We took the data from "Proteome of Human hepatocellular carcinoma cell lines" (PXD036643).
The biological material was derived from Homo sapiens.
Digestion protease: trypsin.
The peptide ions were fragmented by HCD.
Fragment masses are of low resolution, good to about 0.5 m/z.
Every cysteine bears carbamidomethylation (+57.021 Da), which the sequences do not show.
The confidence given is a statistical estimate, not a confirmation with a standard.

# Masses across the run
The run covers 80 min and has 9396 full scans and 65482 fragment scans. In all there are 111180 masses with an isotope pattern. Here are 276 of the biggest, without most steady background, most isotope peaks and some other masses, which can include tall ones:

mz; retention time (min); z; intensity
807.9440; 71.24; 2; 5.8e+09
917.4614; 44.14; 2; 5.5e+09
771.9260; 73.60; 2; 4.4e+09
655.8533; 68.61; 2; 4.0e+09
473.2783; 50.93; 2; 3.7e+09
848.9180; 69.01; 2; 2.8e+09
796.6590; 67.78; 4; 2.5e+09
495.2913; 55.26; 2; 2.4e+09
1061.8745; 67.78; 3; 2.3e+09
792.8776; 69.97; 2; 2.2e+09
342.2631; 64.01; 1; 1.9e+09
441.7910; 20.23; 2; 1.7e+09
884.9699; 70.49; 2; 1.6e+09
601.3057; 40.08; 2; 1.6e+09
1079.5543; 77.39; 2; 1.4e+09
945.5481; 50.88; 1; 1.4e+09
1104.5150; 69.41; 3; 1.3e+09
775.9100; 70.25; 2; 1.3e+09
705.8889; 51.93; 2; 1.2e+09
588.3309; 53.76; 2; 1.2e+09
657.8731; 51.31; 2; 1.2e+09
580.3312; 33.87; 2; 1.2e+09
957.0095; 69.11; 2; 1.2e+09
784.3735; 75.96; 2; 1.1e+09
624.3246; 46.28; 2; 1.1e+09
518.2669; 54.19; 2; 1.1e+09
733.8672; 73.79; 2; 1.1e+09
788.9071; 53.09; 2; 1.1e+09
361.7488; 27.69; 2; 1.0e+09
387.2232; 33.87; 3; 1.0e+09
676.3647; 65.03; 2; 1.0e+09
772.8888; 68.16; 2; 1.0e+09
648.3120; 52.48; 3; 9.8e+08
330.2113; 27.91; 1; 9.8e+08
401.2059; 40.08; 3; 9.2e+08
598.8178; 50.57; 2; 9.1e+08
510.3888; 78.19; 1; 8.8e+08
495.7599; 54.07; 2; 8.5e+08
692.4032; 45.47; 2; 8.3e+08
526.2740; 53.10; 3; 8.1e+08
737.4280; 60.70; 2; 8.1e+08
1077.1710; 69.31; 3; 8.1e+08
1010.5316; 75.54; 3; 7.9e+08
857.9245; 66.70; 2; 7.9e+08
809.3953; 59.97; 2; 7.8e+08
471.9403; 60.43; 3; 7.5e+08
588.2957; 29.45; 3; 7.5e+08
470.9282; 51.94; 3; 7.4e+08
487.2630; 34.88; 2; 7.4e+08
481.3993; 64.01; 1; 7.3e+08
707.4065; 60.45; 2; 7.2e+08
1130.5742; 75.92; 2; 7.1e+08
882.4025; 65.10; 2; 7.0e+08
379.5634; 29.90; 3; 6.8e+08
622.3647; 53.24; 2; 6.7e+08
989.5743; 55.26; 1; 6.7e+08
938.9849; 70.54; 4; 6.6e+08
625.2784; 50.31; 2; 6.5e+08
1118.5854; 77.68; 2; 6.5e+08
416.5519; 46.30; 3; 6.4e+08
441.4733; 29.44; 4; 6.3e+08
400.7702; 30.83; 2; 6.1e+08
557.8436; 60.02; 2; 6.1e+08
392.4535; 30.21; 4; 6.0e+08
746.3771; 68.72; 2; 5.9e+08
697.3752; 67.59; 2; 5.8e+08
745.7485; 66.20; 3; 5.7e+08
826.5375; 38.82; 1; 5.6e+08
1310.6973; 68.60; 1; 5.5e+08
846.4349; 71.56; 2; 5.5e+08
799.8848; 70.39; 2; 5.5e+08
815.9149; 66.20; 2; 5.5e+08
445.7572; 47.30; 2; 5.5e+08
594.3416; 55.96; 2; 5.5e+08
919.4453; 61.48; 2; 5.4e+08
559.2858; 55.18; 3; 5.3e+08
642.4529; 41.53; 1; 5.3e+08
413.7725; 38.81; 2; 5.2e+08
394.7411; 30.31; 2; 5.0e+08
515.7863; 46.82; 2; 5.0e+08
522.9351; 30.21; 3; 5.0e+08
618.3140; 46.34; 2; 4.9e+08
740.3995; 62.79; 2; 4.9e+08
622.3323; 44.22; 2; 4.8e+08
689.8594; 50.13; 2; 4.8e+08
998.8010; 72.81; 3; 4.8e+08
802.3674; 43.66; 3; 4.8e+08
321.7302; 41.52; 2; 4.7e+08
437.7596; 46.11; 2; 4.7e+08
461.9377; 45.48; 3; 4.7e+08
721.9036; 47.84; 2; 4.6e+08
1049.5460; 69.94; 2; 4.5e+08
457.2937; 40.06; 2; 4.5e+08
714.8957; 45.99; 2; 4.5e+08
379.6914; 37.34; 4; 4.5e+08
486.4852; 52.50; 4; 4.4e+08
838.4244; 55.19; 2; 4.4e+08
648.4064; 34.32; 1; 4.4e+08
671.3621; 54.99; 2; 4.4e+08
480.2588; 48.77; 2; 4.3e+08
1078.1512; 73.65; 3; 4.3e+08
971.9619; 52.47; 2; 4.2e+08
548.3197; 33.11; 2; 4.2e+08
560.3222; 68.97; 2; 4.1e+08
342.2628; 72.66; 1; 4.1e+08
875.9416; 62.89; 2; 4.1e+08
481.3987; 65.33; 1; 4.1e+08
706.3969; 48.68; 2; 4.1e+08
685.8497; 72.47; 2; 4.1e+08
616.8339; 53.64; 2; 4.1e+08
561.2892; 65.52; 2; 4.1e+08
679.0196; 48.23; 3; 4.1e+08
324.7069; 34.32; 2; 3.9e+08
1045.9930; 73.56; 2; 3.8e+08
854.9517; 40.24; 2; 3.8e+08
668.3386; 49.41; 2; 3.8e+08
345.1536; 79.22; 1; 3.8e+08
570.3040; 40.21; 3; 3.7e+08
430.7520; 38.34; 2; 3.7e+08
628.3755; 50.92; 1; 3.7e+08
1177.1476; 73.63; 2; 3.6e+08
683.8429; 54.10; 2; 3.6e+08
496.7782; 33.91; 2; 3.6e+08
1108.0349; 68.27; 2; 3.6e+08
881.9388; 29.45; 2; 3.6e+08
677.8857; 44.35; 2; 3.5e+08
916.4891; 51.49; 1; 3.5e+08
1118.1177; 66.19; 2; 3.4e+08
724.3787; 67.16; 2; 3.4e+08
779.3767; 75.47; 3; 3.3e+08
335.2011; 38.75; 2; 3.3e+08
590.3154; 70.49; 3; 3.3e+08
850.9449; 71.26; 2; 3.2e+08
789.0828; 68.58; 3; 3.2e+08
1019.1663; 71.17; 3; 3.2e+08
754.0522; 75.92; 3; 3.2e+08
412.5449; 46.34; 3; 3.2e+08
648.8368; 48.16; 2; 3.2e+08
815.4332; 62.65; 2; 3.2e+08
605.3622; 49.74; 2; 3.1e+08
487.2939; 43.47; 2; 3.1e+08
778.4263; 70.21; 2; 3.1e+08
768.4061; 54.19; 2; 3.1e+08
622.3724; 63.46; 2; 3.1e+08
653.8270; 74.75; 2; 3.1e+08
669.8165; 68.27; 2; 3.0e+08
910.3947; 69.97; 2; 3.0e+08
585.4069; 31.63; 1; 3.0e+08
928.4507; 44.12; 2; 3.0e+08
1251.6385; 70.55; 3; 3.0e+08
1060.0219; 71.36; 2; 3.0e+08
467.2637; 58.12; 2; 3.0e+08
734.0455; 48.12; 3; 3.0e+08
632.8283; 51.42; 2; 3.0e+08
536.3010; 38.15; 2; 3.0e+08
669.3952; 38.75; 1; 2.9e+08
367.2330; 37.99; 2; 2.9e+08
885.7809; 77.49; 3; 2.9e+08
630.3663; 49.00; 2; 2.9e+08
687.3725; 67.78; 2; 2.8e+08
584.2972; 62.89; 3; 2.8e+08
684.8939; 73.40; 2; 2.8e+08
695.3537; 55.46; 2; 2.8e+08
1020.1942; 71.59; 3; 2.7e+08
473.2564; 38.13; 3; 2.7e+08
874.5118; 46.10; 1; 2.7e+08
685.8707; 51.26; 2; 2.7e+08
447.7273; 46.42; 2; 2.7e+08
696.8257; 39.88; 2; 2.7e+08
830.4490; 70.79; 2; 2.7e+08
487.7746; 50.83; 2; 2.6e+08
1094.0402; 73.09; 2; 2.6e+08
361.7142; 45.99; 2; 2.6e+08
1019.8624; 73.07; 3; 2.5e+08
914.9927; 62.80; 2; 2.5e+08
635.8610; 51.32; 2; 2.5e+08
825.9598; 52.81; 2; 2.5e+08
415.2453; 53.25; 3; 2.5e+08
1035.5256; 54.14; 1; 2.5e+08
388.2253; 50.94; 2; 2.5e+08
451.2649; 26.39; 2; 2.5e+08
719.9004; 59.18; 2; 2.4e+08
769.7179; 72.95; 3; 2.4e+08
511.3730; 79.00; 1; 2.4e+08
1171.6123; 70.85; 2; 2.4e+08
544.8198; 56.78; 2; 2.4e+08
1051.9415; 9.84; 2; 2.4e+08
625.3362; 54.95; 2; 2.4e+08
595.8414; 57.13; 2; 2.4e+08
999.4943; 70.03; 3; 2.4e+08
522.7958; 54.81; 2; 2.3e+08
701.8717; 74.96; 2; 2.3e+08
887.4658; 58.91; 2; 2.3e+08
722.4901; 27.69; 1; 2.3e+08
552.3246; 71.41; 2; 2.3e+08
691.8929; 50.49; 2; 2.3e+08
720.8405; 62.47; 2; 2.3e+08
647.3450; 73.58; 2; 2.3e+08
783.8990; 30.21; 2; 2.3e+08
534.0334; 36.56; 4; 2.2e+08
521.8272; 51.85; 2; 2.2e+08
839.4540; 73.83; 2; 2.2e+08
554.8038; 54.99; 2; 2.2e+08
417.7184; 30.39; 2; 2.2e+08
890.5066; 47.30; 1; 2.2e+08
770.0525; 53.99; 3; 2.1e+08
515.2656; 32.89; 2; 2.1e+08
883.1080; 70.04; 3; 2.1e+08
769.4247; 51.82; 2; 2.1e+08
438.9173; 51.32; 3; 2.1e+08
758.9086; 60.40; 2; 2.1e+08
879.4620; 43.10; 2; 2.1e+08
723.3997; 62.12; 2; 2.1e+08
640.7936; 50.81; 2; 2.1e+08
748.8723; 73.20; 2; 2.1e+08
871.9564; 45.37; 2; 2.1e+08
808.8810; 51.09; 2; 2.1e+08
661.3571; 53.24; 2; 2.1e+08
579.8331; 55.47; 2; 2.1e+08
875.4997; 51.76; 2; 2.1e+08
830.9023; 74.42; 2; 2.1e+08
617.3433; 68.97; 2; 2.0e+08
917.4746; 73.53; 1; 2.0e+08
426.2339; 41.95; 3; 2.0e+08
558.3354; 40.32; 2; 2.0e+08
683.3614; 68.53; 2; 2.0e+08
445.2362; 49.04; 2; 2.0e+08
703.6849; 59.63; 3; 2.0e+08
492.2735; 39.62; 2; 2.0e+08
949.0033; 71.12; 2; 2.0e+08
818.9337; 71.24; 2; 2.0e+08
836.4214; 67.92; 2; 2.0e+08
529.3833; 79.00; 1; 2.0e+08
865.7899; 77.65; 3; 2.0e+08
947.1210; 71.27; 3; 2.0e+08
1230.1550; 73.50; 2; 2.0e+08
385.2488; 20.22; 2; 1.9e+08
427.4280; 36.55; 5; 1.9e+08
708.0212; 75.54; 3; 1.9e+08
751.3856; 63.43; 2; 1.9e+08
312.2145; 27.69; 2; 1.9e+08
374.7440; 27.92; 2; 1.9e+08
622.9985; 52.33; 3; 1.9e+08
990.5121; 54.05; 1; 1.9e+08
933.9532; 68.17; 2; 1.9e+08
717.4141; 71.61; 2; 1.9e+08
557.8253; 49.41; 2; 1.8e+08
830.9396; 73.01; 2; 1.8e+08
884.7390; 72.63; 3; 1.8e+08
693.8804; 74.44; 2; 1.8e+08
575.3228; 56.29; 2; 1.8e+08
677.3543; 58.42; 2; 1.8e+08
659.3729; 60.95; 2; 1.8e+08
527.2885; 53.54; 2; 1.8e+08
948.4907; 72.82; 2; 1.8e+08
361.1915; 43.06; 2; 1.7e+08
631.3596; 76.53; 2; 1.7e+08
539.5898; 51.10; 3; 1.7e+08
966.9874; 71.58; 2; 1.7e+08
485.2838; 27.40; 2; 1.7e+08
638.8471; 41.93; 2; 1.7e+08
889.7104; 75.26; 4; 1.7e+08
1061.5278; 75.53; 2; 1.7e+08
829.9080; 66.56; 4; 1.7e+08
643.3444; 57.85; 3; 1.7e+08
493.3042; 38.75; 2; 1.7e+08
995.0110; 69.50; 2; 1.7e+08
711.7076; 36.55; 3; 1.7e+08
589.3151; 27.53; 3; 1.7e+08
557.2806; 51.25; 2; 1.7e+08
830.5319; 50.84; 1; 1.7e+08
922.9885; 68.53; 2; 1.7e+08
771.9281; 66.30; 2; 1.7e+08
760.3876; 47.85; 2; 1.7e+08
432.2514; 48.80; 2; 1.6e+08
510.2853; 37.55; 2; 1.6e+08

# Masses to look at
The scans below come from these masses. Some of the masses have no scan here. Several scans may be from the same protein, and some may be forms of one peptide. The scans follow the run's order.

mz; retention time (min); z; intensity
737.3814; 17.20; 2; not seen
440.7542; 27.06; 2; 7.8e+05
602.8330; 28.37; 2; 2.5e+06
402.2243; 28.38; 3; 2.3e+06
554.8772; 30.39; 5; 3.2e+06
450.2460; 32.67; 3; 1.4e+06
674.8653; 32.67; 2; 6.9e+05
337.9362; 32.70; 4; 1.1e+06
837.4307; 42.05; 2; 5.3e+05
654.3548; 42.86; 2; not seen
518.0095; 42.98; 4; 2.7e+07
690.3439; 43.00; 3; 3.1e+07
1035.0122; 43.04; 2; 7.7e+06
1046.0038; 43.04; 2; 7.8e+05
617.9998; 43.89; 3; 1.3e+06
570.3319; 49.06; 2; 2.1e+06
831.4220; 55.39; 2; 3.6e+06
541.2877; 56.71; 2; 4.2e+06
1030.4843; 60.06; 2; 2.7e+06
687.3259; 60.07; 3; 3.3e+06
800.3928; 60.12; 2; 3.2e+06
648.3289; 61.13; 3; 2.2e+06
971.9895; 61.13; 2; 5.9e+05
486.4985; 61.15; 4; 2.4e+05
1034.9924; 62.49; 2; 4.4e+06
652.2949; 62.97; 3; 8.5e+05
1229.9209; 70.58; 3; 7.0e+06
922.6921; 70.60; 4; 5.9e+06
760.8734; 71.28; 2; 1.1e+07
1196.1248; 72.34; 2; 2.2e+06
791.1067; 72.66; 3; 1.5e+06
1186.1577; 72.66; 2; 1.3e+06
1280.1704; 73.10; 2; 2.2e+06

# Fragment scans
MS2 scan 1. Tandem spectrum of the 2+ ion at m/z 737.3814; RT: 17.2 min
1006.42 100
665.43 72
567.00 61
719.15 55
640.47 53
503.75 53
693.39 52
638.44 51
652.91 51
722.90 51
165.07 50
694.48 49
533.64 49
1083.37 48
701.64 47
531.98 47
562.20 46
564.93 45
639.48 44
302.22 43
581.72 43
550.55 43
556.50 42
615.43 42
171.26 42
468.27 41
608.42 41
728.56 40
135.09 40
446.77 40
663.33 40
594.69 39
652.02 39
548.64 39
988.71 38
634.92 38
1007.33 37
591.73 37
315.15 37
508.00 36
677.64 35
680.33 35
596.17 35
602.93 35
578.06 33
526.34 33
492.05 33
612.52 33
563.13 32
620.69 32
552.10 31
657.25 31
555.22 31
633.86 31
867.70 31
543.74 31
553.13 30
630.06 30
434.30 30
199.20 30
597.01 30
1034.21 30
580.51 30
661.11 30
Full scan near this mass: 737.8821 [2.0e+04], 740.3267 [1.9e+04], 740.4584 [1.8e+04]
Fragment ions: 1006.42 -> y9, 503.75 -> y9++, 581.72 -> y10++ +R, 638.44 -> y11++ +L, 199.20 -> b2 +VV, 468.27 -> b4 +LR, 693.39 -> b6 +PQ, 171.26 -> a2, 728.56 -> p-H2O++, 1007.33 -> y9 isotope
Proposed sequence: VVLRPQSSCQSGR (confident)

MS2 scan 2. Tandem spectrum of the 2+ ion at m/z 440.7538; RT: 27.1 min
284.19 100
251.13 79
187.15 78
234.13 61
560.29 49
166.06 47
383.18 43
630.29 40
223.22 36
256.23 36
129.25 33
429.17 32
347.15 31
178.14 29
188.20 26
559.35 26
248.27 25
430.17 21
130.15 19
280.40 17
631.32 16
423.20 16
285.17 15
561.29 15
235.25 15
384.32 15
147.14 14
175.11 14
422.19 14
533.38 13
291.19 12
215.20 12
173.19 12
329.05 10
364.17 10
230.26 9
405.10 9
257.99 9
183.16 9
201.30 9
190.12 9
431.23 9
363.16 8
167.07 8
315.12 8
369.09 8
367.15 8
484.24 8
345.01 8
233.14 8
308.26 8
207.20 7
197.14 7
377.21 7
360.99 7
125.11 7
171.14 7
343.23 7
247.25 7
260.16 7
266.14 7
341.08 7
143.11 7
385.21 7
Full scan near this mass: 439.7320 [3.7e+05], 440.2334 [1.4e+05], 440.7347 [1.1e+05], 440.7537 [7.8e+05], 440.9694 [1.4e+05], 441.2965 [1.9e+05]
Fragment ions: 147.14 -> y1 +K, 248.27 -> y2 +T, 347.15 -> y3 +V, 533.38 -> y4 +W, 630.29 -> y5 +P, 251.13 -> b2 +LH, 233.14 -> b2-H2O, 223.22 -> a2, 631.32 -> y5 isotope
Proposed sequence: LHPWVTK (confident)

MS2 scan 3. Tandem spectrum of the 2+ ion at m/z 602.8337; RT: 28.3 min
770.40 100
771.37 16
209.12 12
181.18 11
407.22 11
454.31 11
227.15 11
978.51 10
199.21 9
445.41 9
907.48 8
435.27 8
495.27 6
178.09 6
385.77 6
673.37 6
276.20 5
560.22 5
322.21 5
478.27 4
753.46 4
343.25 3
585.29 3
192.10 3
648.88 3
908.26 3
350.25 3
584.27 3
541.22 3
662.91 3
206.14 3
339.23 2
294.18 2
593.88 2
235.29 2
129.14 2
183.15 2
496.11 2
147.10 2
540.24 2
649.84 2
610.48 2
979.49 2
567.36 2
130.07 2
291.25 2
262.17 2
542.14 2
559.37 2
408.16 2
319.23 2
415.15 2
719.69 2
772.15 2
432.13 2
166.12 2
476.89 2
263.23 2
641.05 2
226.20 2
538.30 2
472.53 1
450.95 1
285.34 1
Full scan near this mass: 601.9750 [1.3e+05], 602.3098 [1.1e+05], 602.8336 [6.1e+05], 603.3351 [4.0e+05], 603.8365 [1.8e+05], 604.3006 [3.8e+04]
Fragment ions: 276.20 -> y2 +PC, 560.22 -> y4 +QR, 673.37 -> y5 +L, 770.40 -> y6 +P, 385.77 -> y6++, 907.48 -> y7 +H, 454.31 -> y7++, 978.51 -> y8 +A, 227.15 -> b2 +LL, 435.27 -> b4 +AH, 753.46 -> y6-NH3, 209.12 -> b2-H2O, 199.21 -> a2, 407.22 -> a4, 593.88 -> p-H2O++, 771.37 -> y6 isotope, 979.49 -> y8 isotope
Proposed sequence: LLAHPLQRPC (confident)

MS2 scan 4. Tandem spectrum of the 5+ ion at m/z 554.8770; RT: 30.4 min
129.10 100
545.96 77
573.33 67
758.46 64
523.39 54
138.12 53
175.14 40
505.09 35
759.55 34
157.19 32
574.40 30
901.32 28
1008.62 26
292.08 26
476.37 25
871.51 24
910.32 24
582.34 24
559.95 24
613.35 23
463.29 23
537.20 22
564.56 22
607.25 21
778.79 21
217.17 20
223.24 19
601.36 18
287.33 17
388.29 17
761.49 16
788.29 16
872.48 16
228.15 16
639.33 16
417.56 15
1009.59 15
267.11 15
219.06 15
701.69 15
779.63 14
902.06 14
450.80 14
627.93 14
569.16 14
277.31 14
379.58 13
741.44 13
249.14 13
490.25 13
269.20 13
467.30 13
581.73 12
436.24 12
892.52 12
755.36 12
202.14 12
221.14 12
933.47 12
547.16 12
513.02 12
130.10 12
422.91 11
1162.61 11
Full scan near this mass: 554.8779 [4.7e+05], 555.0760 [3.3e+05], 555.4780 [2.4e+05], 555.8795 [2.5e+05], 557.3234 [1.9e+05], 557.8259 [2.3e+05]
Fragment ions: -
Proposed sequence: no peptide assigned

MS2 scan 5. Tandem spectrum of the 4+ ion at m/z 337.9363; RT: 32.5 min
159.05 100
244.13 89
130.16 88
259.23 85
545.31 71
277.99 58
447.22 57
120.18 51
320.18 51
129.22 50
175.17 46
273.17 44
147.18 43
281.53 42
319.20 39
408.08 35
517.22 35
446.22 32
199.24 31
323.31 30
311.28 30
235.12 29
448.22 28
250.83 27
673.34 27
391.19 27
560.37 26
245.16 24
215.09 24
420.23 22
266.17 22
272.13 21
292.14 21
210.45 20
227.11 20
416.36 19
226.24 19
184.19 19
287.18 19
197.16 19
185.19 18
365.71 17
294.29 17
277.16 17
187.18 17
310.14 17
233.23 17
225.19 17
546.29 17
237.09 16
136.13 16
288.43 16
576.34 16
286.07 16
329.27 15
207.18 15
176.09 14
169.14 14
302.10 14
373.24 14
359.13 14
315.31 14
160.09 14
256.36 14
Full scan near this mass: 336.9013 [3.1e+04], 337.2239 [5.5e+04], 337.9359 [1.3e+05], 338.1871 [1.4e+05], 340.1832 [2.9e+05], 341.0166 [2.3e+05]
Fragment ions: 147.18 -> y1 +K, 244.13 -> y2 +P, 391.19 -> y3 +F, 311.28 -> b3 +PGR, 408.08 -> b4 +P, 545.31 -> b5 +H, 273.17 -> b5++, 673.34 -> b6 +Q, 373.24 -> y3-H2O, 120.18 -> imm. F, 159.05 -> imm. W, 546.29 -> b5 isotope
Proposed sequence: PGRPHQWVFPK (fairly confident)

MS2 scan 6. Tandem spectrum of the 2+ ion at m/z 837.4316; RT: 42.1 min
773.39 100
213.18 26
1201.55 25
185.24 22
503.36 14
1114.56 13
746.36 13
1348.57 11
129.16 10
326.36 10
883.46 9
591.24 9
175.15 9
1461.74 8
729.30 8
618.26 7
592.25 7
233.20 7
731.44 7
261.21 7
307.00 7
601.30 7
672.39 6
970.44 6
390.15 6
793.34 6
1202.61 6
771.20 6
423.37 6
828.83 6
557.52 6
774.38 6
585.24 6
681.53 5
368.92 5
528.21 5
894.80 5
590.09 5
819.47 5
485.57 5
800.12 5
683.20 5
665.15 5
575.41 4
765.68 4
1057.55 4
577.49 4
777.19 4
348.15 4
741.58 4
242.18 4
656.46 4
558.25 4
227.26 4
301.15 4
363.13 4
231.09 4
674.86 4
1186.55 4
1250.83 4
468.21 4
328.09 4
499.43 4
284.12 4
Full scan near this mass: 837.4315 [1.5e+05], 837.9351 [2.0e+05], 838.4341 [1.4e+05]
Fragment ions: 175.15 -> y1 +R, 390.15 -> y3 +SQ, 503.36 -> y4 +L, 618.26 -> y5 +D, 746.36 -> y6 +Q, 883.46 -> y7 +H, 970.44 -> y8 +S, 1057.55 -> y9 +S, 1114.56 -> y10 +G, 1201.55 -> y11 +S, 1348.57 -> y12 +F, 674.86 -> y12++, 1461.74 -> y13 +L, 731.44 -> y13++, 213.18 -> b2 +IV, 326.36 -> b3 +L, 729.30 -> y6-NH3, 773.39 -> b8-H2O, 185.24 -> a2, 774.38 -> b8-H2O isotope, 1202.61 -> y11 isotope
Proposed sequence: IVLFSGSSHQDLSQR (confident)

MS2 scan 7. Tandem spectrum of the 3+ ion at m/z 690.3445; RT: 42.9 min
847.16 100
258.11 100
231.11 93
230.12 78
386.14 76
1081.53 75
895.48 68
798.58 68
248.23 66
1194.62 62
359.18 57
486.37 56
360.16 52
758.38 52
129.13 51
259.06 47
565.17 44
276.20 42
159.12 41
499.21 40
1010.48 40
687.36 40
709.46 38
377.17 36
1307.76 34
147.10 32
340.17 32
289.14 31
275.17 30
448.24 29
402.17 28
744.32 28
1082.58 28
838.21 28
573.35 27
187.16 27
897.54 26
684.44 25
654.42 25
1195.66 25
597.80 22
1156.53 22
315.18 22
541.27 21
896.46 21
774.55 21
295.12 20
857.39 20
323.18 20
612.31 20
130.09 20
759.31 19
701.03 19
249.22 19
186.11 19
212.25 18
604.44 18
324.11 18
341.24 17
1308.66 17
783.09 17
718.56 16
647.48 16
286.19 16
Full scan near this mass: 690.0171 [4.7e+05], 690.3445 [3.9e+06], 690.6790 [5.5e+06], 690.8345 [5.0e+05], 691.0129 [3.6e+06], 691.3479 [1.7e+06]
Fragment ions: 147.10 -> y1 +K, 275.17 -> y2 +K, 486.37 -> y4 +PN, 573.35 -> y5 +S, 687.36 -> y6 +N, 758.38 -> y7 +A, 895.48 -> y8 +H, 448.24 -> y8++, 1010.48 -> y9 +D, 1081.53 -> y10 +A, 541.27 -> y10++, 1194.62 -> y11 +L, 597.80 -> y11++, 1307.76 -> y12 +L, 654.42 -> y12++, 718.56 -> y13++ +Q, 798.58 -> y14++ +C, 847.16 -> y15++ +P, 565.17 -> y15+++, 897.54 -> y16++ +T, 276.20 -> b2 +QF, 377.17 -> b3 +T, 129.13 -> y1-H2O, 258.11 -> b2-H2O, 359.18 -> b3-H2O, 744.32 -> b6-H2O, 857.39 -> b7-H2O, 1156.53 -> b10-H2O, 647.48 -> b11-H2O++, 248.23 -> a2, 684.44 -> p-H2O+++, 759.31 -> y7 isotope, 896.46 -> y8 isotope, 1082.58 -> y10 isotope, 1195.66 -> y11 isotope, 1308.66 -> y12 isotope
Proposed sequence: QFTPCQLLADHANSPNKK (confident)

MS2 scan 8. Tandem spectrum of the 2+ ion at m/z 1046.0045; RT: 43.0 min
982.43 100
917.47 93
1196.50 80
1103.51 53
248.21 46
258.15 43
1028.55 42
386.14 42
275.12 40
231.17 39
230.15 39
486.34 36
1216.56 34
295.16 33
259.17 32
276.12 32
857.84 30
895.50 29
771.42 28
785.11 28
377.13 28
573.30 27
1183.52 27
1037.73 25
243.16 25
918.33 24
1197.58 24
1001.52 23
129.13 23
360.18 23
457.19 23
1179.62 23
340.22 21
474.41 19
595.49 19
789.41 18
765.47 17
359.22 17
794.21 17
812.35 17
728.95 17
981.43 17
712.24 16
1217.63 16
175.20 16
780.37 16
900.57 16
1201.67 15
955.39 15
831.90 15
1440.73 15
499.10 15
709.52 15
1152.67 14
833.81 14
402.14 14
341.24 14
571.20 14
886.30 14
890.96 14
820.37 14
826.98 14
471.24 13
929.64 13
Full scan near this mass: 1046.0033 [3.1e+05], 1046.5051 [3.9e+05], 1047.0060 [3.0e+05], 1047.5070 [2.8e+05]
Against scan 7, the neutral mass is about 21.98 Da heavier. Recurring here: scan 7's b3, y2, y4, y5 and y8. Moved by the same mass, divided by the ion's charge: that scan's y10 to 1103.51, y11 to 1216.56, y15++ to 857.84.
Fragment ions: 275.12 -> y2 +KK, 486.34 -> y4 +PN, 573.30 -> y5 +S, 895.50 -> y8 +HAN, 1103.51 -> y10 +AD[Cation:Na], 1216.56 -> y11 +L, 857.84 -> y15++, 982.43 -> y17++ +FT, 377.13 -> b3 +QFT, 1196.50 -> b10, 1440.73 -> y13-NH3, 359.22 -> b3-H2O, 360.18 -> b3-NH3, 457.19 -> b4-NH3, 248.21 -> a2, 258.15 -> b2-H2O or y2-NH3, 1197.58 -> b10 isotope, 1217.63 -> y11 isotope
Proposed sequence: QFTPCQLLADHANSPNKK with a sodium ion in place of a proton (+21.982 Da); the site is not settled (fairly confident)

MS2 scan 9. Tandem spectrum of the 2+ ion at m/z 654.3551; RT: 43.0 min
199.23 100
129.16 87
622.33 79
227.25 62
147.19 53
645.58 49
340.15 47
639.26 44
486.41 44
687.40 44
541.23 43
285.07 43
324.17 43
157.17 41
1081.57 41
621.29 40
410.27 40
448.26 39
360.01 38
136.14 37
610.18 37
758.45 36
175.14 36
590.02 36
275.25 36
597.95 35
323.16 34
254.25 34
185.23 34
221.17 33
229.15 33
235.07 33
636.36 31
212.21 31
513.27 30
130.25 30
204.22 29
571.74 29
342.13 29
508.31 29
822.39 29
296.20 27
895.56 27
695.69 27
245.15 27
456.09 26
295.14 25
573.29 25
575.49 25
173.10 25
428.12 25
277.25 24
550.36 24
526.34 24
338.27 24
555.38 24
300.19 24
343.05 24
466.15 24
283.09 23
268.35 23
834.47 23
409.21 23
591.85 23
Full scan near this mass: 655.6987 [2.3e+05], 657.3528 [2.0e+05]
Relative to scan 7, the neutral mass is about 761.32 Da lighter. Shared peaks include that scan's y5, y6, y7, y8, y8++, y10, y10++ and y11++.
Fragment ions: 147.19 -> y1 +K, 275.25 -> y2 +K, 486.41 -> y4 +PN, 573.29 -> y5 +S, 687.40 -> y6 +N, 758.45 -> y7 +A, 895.56 -> y8 +H, 448.26 -> y8++, 1081.57 -> y10 +AD, 541.23 -> y10++, 597.95 -> y11++ +L, 227.25 -> b2 +LL, 550.36 -> b5 +ADH, 621.29 -> b6 +A, 822.39 -> b8 +NS, 129.16 -> y1-H2O, 555.38 -> y5-H2O, 199.23 -> a2, 645.58 -> p-H2O++
Proposed sequence: LLADHANSPNKK (confident)

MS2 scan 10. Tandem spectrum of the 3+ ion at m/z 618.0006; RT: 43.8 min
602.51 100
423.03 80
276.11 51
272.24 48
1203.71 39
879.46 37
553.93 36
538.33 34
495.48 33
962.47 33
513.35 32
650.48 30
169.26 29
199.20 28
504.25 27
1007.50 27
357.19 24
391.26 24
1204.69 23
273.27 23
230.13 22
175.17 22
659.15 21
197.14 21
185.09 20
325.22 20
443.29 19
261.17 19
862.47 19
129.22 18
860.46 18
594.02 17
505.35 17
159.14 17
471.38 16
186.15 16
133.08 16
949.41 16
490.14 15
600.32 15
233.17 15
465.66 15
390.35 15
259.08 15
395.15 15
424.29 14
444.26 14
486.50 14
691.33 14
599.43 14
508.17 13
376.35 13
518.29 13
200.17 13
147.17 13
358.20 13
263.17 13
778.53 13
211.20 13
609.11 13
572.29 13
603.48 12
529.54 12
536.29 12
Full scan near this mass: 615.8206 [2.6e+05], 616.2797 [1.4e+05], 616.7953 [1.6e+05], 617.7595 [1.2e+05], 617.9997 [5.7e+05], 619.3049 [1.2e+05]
Fragment ions: 147.17 -> y1 +K, 513.35 -> y4 +PIR, 650.48 -> y5 +H, 778.53 -> y6 +Q, 879.46 -> y7 +T, 1007.50 -> y8 +Q, 504.25 -> y8++, 553.93 -> y9++ +V, 1203.71 -> y10 +P, 602.51 -> y10++, 659.15 -> y11++ +I, 276.11 -> b2 +CD, 423.03 -> b3 +F, 536.29 -> b4 +L, 518.29 -> b4-H2O, 133.08 -> a1, 395.15 -> a3, 508.17 -> a4, 495.48 -> y4-H2O or y8-H2O++, 1204.69 -> y10 isotope
Proposed sequence: CDFLIPVQTQHPIRK (confident)

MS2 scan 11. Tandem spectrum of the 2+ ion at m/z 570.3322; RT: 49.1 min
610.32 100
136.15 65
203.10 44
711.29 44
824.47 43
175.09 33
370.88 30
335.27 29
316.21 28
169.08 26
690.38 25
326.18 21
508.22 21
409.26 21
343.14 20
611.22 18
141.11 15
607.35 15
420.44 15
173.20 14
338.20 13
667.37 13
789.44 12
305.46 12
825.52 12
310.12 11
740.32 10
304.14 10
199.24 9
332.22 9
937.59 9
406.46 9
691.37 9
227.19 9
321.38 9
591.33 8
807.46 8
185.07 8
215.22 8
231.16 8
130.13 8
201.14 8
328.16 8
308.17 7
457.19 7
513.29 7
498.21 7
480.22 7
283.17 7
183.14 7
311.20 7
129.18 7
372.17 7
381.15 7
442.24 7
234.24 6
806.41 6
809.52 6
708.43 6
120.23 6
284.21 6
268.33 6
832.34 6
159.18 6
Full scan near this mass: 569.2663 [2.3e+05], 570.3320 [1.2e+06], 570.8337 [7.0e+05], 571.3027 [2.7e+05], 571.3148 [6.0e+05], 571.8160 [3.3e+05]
Fragment ions: 343.14 -> y3 +PAR, 442.24 -> y4 +V, 513.29 -> y5 +A, 610.32 -> y6 +P, 711.29 -> y7 +T, 824.47 -> y8 +L, 937.59 -> y9 +I, 203.10 -> b2 +MA, 316.21 -> b3 +I, 326.18 -> y3-NH3, 806.41 -> y8-H2O, 807.46 -> y8-NH3, 185.07 -> b2-H2O, 175.09 -> y1 or a2, 611.22 -> y6 isotope, 825.52 -> y8 isotope
Proposed sequence: MAILTPAVPAR (confident)

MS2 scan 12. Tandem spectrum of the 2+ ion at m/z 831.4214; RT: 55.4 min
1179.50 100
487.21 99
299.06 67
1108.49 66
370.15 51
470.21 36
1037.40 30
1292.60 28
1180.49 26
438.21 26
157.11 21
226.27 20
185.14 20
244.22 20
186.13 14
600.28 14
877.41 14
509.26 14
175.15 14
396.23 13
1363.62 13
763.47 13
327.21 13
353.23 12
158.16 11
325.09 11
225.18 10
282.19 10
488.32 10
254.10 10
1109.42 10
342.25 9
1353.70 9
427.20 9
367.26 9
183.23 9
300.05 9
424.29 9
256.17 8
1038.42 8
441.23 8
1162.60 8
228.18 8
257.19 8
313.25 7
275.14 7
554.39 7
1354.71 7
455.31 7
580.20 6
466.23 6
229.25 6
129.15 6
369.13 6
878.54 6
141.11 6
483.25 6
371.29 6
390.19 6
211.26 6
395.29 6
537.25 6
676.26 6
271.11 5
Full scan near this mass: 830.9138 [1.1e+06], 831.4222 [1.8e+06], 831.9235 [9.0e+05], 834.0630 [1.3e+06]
Fragment ions: 175.15 -> y1 +R, 390.19 -> y3 +QS, 487.21 -> y4 +P, 600.28 -> y5 +L, 763.47 -> y6 +Y, 877.41 -> y7 +N, 1037.40 -> y8 +C, 1108.49 -> y9 +A, 1179.50 -> y10 +A, 1292.60 -> y11 +L, 1363.62 -> y12 +A, 185.14 -> b2 +AL, 299.06 -> b3 +N, 370.15 -> b4 +A, 483.25 -> b5 +L, 554.39 -> b6 +A, 470.21 -> y4-NH3, 282.19 -> b3-NH3, 353.23 -> b4-NH3, 466.23 -> b5-NH3, 537.25 -> b6-NH3, 157.11 -> a2, 271.11 -> a3, 342.25 -> a4, 455.31 -> a5, 371.29 -> b4 isotope, 488.32 -> y4 isotope, 878.54 -> y7 isotope, 1038.42 -> y8 isotope, 1109.42 -> y9 isotope, 1180.49 -> y10 isotope
Proposed sequence: ALNALAACNYLPQSR (confident)

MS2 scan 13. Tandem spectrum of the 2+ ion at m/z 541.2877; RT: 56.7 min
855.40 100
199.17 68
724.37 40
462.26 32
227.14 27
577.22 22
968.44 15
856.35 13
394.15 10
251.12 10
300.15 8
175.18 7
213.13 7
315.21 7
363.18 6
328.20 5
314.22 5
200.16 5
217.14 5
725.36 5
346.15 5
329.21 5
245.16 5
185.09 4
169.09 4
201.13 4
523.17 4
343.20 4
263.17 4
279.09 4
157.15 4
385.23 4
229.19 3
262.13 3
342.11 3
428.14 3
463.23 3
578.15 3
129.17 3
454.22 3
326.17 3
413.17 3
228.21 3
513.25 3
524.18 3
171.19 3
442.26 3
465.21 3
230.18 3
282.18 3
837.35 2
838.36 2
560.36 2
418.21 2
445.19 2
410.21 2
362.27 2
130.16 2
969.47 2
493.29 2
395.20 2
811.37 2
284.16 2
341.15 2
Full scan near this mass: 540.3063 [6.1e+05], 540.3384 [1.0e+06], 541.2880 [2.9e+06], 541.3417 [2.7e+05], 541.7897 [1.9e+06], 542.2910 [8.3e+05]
Fragment ions: 175.18 -> y1 +R, 262.13 -> y2 +S, 363.18 -> y3 +T, 462.26 -> y4 +V, 577.22 -> y5 +D, 724.37 -> y6 +F, 855.40 -> y7 +M, 968.44 -> y8 +I, 227.14 -> b2 +II, 157.15 -> y1-H2O, 245.16 -> y2-NH3, 346.15 -> y3-NH3, 445.19 -> y4-NH3, 837.35 -> y7-H2O, 199.17 -> a2, 463.23 -> y4 isotope, 578.15 -> y5 isotope, 725.36 -> y6 isotope, 856.35 -> y7 isotope, 969.47 -> y8 isotope
Proposed sequence: IIMFDVTSR (confident)

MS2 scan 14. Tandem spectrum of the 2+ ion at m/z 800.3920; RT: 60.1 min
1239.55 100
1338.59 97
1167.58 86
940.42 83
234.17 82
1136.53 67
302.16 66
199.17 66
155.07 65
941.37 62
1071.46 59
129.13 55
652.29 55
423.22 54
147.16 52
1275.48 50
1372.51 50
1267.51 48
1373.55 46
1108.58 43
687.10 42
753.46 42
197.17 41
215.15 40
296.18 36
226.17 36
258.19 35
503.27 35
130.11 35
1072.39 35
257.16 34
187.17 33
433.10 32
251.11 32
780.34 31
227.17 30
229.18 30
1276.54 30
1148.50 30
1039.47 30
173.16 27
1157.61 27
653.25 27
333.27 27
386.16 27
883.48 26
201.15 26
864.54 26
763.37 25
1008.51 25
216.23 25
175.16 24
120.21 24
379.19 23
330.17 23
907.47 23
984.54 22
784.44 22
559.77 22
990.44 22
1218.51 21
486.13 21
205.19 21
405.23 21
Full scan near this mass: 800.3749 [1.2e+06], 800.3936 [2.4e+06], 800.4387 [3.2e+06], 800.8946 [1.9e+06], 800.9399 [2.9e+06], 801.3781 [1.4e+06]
Fragment ions: 147.16 -> y1 +K, 234.17 -> y2 +S, 333.27 -> y3 +V, 1167.58 -> y10, 1338.59 -> y12 +GN, 205.19 -> b2 +FG, 433.10 -> b5 +GGN, 907.47 -> b9, 1008.51 -> b10 +T, 1136.53 -> b11 +Q, 1267.51 -> b12 +M, 129.13 -> y1-H2O, 187.17 -> b2-H2O, 990.44 -> b10-H2O, 405.23 -> a5
Proposed sequence: FGGGNPELLTQMVSK with a sodium ion in place of a proton (+21.982 Da); the site is not settled (fairly confident)

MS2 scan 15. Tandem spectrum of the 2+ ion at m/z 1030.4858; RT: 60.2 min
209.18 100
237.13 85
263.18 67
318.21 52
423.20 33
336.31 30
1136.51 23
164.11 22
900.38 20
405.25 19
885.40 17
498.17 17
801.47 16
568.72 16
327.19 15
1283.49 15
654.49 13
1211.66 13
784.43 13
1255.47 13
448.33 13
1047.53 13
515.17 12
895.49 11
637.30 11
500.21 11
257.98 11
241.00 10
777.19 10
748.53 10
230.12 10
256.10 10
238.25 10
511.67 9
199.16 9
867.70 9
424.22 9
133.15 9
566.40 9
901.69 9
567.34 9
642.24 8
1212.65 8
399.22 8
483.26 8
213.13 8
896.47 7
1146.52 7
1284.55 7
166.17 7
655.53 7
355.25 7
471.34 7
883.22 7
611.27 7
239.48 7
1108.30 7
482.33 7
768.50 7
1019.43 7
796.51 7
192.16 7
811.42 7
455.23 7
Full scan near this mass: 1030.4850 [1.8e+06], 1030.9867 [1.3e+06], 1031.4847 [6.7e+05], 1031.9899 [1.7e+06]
Fragment ions: 166.17 -> y1 +F, 263.18 -> y2 +P, 423.20 -> y3 +C, 237.13 -> b2 +HV, 336.31 -> b3 +V, 483.26 -> b4 +F, 784.43 -> b7 +TAE, 885.40 -> b8 +T, 1136.51 -> b10 +HN, 1283.49 -> b11 +F, 405.25 -> y3-H2O, 318.21 -> b3-H2O, 566.40 -> b5-H2O, 637.30 -> b6-H2O, 209.18 -> a2, 455.23 -> a4, 424.22 -> y3 isotope, 1284.55 -> b11 isotope
Proposed sequence: HVVFTAETHNFPTGVCPF (confident)

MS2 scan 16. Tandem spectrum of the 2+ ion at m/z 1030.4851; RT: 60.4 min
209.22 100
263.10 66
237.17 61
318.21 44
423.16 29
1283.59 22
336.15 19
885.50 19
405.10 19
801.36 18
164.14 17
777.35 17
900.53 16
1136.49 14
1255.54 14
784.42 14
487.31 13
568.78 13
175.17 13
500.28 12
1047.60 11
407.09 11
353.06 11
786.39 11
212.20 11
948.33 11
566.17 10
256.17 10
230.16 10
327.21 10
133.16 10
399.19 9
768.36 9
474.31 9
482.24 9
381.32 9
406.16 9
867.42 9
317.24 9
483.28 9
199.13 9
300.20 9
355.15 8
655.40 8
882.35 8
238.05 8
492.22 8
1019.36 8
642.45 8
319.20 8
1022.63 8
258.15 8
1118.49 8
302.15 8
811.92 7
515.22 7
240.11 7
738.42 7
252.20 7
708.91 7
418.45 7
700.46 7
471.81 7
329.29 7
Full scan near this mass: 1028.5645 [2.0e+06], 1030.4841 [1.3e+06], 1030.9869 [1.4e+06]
The same precursor as scan 15 and at about the same time. Recurring here: scan 15's b3, b4, b7, b8, b10, b11, y2 and y3.
Fragment ions: 263.10 -> y2 +PF, 423.16 -> y3 +C, 777.35 -> y7, 237.17 -> b2 +HV, 336.15 -> b3 +V, 483.28 -> b4 +F, 655.40 -> b6 +TA, 784.42 -> b7 +E, 885.50 -> b8 +T, 1022.63 -> b9 +H, 1136.49 -> b10 +N, 568.78 -> b10++, 1283.59 -> b11 +F, 642.45 -> b11++, 405.10 -> y3-H2O, 318.21 -> b3-H2O, 867.42 -> b8-H2O, 1118.49 -> b10-H2O, 209.22 -> a2
Proposed sequence: HVVFTAETHNFPTGVCPF (confident)

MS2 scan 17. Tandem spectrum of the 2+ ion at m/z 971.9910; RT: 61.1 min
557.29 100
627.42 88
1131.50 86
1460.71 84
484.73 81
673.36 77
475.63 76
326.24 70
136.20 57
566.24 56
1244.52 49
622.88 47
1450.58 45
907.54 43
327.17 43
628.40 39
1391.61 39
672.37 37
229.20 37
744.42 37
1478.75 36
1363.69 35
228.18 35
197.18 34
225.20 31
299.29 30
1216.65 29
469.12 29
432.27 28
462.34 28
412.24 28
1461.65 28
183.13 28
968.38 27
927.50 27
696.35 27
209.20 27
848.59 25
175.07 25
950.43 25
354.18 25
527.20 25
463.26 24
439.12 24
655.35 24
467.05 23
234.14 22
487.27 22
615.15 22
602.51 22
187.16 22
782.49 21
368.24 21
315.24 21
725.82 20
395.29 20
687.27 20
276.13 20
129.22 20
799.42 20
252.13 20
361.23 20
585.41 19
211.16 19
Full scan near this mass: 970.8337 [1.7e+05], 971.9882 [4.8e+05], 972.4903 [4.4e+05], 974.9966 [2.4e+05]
Fragment ions: 229.20 -> y2 +PL, 395.29 -> b3 +RTH, 566.24 -> b5 +NG, 782.49 -> b7 +ES, 968.38 -> b9 +VS, 484.73 -> b9++, 1131.50 -> b10 +Y, 1244.52 -> b11 +L, 622.88 -> b11++, 1391.61 -> b12 +F, 696.35 -> b12++, 1478.75 -> b13 +S, 211.16 -> y2-H2O, 950.43 -> b9-H2O, 1460.71 -> b13-H2O, 129.22 -> a1, 136.20 -> imm. Y
Proposed sequence: RTHNGESVSYLFSHVPL (confident)

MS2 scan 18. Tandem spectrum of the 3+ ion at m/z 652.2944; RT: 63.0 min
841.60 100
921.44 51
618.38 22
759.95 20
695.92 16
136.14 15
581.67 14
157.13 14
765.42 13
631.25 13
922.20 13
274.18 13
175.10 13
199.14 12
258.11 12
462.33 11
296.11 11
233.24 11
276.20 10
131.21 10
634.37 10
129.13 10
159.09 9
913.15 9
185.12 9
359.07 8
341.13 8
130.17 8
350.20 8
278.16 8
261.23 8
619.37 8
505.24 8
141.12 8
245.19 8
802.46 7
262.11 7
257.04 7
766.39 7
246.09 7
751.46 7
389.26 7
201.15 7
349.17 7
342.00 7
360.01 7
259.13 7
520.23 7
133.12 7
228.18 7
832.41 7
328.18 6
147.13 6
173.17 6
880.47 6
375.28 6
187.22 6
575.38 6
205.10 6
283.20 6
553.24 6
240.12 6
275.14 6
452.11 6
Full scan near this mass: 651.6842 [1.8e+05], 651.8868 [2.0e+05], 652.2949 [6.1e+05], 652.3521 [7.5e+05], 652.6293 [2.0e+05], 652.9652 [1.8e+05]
Fragment ions: -
Proposed sequence: unassigned

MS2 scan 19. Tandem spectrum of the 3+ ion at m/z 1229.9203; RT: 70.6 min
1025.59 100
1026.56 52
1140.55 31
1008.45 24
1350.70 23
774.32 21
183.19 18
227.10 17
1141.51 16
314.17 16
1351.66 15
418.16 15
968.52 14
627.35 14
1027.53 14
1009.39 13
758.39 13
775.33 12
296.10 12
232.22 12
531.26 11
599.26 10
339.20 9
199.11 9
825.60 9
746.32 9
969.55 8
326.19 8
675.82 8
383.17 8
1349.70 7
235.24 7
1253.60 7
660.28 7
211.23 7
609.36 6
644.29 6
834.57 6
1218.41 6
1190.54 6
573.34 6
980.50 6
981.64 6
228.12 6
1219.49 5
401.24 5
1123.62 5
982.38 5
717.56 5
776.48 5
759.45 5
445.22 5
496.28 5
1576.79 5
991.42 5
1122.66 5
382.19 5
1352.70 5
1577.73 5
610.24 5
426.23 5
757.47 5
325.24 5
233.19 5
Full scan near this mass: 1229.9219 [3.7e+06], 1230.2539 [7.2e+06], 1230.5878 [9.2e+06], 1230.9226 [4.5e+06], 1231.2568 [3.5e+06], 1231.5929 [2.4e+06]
Fragment ions: 232.22 -> y2 +GR, 418.16 -> y4 +GE, 531.26 -> y5 +L, 644.29 -> y6 +I, 758.39 -> y7 +N, 968.52 -> y9 +PI, 1025.59 -> y10 +G, 1140.55 -> y11 +N[Deamidated], 1253.60 -> y12 +L, 1350.70 -> y13 +P, 675.82 -> y13++, 1576.79 -> y15 +PE, 314.17 -> b5++, 774.32 -> b6 +F, 1008.45 -> b8 +PH, 717.56 -> b12++, 834.57 -> b14++ +FS, 401.24 -> y4-NH3, 1122.66 -> y11-H2O, 1123.62 -> y11-NH3, 825.60 -> b14-H2O++, 599.26 -> a5, 746.32 -> a6, 980.50 -> a8, 1190.54 -> a10, 759.45 -> y7 isotope, 775.33 -> b6 isotope, 969.55 -> y9 isotope, 1009.39 -> b8 isotope, 1026.56 -> y10 isotope, 1141.51 -> y11 isotope, 1351.66 -> y13 isotope, 1577.73 -> y15 isotope
Proposed sequence: MTEQHFPHPIQSFSPESMPEPLN[Deamidated]GPINILGEGR (fairly confident) / MTEQHFPHPIQSFSPESMPEPLNGPIN[Deamidated]ILGEGR (doubtful)

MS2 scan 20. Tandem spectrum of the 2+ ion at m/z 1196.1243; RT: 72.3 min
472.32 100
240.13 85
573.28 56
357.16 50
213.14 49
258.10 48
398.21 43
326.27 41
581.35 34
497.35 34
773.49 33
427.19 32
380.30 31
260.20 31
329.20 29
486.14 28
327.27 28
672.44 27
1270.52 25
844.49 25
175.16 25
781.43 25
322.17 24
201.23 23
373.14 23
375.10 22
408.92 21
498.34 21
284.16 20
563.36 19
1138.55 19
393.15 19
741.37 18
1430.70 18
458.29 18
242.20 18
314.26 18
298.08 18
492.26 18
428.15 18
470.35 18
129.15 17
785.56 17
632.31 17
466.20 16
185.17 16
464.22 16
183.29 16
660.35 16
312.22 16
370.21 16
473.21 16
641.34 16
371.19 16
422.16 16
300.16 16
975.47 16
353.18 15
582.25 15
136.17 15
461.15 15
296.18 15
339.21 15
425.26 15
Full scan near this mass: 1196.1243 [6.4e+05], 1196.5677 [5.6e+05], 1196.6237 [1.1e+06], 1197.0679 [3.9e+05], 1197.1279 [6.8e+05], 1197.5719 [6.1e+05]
Fragment ions: 260.20 -> y2 +LK, 375.10 -> y3 +D, 472.32 -> y4 +P, 573.28 -> y5 +T, 672.44 -> y6 +V, 773.49 -> y7 +T, 1430.70 -> y13, 258.10 -> b3 +GSL, 357.16 -> b4 +V, 470.35 -> b5 +I, 129.15 -> y1-H2O, 242.20 -> y2-H2O, 240.13 -> b3-H2O, 339.21 -> b4-H2O, 329.20 -> a4, 844.49 -> y8 or b9-H2O, 136.17 -> imm. Y, 473.21 -> y4 isotope
Proposed sequence: GSLVISAYAVCPDITATVTPDLK (confident)

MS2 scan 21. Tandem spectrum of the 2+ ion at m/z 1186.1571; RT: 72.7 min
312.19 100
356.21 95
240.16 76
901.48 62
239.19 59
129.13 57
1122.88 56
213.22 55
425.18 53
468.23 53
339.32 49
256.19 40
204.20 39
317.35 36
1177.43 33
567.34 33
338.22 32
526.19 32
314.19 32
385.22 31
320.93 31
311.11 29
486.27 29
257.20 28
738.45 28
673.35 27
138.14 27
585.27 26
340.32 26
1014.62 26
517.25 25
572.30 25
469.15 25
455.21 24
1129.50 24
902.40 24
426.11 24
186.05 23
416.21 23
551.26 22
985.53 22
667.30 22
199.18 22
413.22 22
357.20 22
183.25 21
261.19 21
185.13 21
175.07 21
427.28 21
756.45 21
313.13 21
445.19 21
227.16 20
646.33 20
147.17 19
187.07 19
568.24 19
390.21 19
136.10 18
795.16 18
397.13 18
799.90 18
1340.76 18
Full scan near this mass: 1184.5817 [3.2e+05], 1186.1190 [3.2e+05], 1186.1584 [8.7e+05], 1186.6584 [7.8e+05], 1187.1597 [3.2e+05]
Fragment ions: 147.17 -> y1 +K, 204.20 -> y2 +G, 317.35 -> y3 +I, 416.21 -> y4 +V, 517.25 -> y5 +T, 901.48 -> y9, 1014.62 -> y10 +L, 257.20 -> b2 +QK, 356.21 -> b3 +V, 667.30 -> b6 +PDV, 129.13 -> y1-H2O, 239.19 -> b2-H2O, 240.16 -> b2-NH3, 338.22 -> b3-H2O, 339.32 -> b3-NH3, 551.26 -> b5-NH3, 1340.76 -> b12-NH3, 1129.50 -> y11 or b10, 1177.43 -> p-H2O++, 357.20 -> b3 isotope, 902.40 -> y9 isotope
Proposed sequence: QKVPDVLFTTIDLPTDATVIGK (confident)

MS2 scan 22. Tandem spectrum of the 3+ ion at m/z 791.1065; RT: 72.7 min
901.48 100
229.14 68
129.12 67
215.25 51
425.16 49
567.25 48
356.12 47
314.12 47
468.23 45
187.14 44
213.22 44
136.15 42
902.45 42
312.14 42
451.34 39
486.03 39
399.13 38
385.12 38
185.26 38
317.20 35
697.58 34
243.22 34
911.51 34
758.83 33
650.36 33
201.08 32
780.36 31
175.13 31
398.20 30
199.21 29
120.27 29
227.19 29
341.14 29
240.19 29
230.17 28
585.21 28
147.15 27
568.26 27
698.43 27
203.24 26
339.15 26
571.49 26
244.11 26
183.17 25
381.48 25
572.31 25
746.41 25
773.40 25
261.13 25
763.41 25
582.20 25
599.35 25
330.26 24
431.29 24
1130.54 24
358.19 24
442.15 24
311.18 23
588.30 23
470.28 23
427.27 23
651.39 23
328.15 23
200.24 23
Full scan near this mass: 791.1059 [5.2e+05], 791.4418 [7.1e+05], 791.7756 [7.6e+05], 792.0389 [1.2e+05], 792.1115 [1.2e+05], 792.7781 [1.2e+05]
Same neutral mass as scan 21, at another charge and at about the same time. Shared peaks include that scan's b3, y1, y3 and y9.
Fragment ions: 147.15 -> y1 +K, 317.20 -> y3 +IG, 588.30 -> y6 +ATV, 901.48 -> y9 +PTD, 451.34 -> y9++, 356.12 -> b3 +QKV, 227.19 -> b4++ +P, 780.36 -> b7 +DVL, 398.20 -> y4-H2O, 240.19 -> b2-NH3, 339.15 -> b3-NH3, 763.41 -> b7-NH3, 229.14 -> a2, 328.15 -> a3, 129.12 -> y1-H2O or b2++
Proposed sequence: QKVPDVLFTTIDLPTDATVIGK (fairly confident)

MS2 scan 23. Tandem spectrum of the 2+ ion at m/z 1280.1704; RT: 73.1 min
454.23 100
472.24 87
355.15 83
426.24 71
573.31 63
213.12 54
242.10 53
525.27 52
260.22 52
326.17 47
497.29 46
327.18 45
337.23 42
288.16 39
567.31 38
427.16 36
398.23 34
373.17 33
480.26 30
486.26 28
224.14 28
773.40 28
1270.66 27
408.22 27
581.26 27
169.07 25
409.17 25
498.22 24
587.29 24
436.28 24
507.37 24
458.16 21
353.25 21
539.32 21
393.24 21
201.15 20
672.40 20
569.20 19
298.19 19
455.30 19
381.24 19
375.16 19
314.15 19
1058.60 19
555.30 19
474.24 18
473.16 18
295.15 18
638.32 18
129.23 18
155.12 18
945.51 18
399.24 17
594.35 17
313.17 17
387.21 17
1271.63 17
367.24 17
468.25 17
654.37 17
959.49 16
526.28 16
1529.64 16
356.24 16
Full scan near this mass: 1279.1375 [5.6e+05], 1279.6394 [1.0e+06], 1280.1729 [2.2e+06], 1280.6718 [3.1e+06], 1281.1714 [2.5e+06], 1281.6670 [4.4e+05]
Relative to scan 20, this peptide measures about 168.09 Da heavier. Recurring here: scan 20's y2, y3, y4, y5, y6 and y7. Shifted by that mass: that scan's b3 to 426.24 (b5 here), b4 to 525.27 (b6 here), b5 to 638.32 (b7 here).
Fragment ions: 260.22 -> y2 +LK, 375.16 -> y3 +D, 472.24 -> y4 +P, 573.31 -> y5 +T, 672.40 -> y6 +V, 773.40 -> y7 +T, 945.51 -> y9 +TA, 1058.60 -> y10 +I, 1270.66 -> y12 +PD, 1529.64 -> y14 +VC, 169.07 -> b2 +AP, 313.17 -> b4 +GS, 426.24 -> b5 +L, 525.27 -> b6 +V, 638.32 -> b7 +I, 959.49 -> b10 +SAY, 242.10 -> y2-H2O, 454.23 -> y4-H2O, 555.30 -> y5-H2O, 654.37 -> y6-H2O, 295.15 -> b4-H2O, 408.22 -> b5-H2O, 398.23 -> a5, 497.29 -> a6, 455.30 -> y4-H2O isotope, 473.16 -> y4 isotope, 526.28 -> b6 isotope
Proposed sequence: APGSLVISAYAVCPDITATVTPDLK (confident)

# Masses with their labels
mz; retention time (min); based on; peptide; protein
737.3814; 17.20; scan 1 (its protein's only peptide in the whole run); VVLRPQSSCQSGR; BLTP2 (rests on one peptide)
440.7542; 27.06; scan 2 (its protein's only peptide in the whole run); LHPWVTK; CAMKK1 (rests on one peptide)
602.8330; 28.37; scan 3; LLAHPLQRPC; BABAM1
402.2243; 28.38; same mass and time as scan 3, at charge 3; LLAHPLQRPC; BABAM1
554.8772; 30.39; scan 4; unassigned; -
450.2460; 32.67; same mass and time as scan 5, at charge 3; PGRPHQWVFPK; -
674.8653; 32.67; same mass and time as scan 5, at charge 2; PGRPHQWVFPK; -
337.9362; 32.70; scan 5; PGRPHQWVFPK; -
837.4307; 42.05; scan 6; IVLFSGSSHQDLSQR; PRPS2
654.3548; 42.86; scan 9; LLADHANSPNKK; HADHA
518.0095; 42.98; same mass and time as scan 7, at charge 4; QFTPCQLLADHANSPNKK; HADHA
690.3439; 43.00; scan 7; QFTPCQLLADHANSPNKK; HADHA
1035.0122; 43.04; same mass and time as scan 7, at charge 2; QFTPCQLLADHANSPNKK; HADHA
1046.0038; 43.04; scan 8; QFTPCQLLADHANSPNKK plus a sodium ion in place of a proton (+21.982 Da), site not determined; HADHA
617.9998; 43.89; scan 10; CDFLIPVQTQHPIRK; GPI
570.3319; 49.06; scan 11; MAILTPAVPAR; TRRAP
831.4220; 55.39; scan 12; ALNALAACNYLPQSR; TRRAP
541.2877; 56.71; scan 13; IIMFDVTSR; RAN
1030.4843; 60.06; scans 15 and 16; HVVFTAETHNFPTGVCPF; PFAS
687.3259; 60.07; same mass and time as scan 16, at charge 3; HVVFTAETHNFPTGVCPF; PFAS
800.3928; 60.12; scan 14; FGGGNPELLTQMVSK + a sodium ion in place of a proton (+21.982 Da) (site open); HADHA
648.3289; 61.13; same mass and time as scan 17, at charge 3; RTHNGESVSYLFSHVPL; PRPS2 (or a close relative)
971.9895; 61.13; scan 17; RTHNGESVSYLFSHVPL; PRPS2 (or a close relative)
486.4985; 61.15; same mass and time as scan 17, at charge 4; RTHNGESVSYLFSHVPL; PRPS2 (or a close relative)
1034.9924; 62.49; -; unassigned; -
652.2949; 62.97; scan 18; unassigned; -
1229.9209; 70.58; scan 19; MTEQHFPHPIQSFSPESMPEPLN[Deamidated]GPINILGEGR (site uncertain); PFAS
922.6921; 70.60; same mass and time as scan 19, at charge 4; MTEQHFPHPIQSFSPESMPEPLN[Deamidated]GPINILGEGR (site uncertain); PFAS
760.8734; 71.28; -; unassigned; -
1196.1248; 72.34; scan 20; GSLVISAYAVCPDITATVTPDLK; PFAS
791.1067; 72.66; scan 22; QKVPDVLFTTIDLPTDATVIGK; C2CD5
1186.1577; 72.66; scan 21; QKVPDVLFTTIDLPTDATVIGK; C2CD5
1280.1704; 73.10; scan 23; APGSLVISAYAVCPDITATVTPDLK; PFAS

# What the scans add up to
- Scans 6 and 17: 2 peptides of Ribose-phosphate pyrophosphokinase 2 (PRPS2, P11908). These scans cover residues 4-18 and 302-318 of its 318 residues. 1 of the peptides could also come from a close relative.
- Scans 7, 8, 9 and 14: 3 peptides of Trifunctional enzyme subunit alpha, mitochondrial (HADHA, P40939). These scans cover residues 611-625 and 743-760 of its 763 residues.
- Scans 11 and 12: 2 peptides of Transformation/transcription domain-associated protein (TRRAP, Q9Y4A5). These scans cover residues 1369-1383 and 1924-1934 of its 3859 residues.
- Scans 15, 16, 19, 20 and 23: 4 peptides of Phosphoribosylformylglycinamidine synthase (PFAS, O15067). These scans cover residues 149-181, 303-320 and 819-843 of its 1338 residues.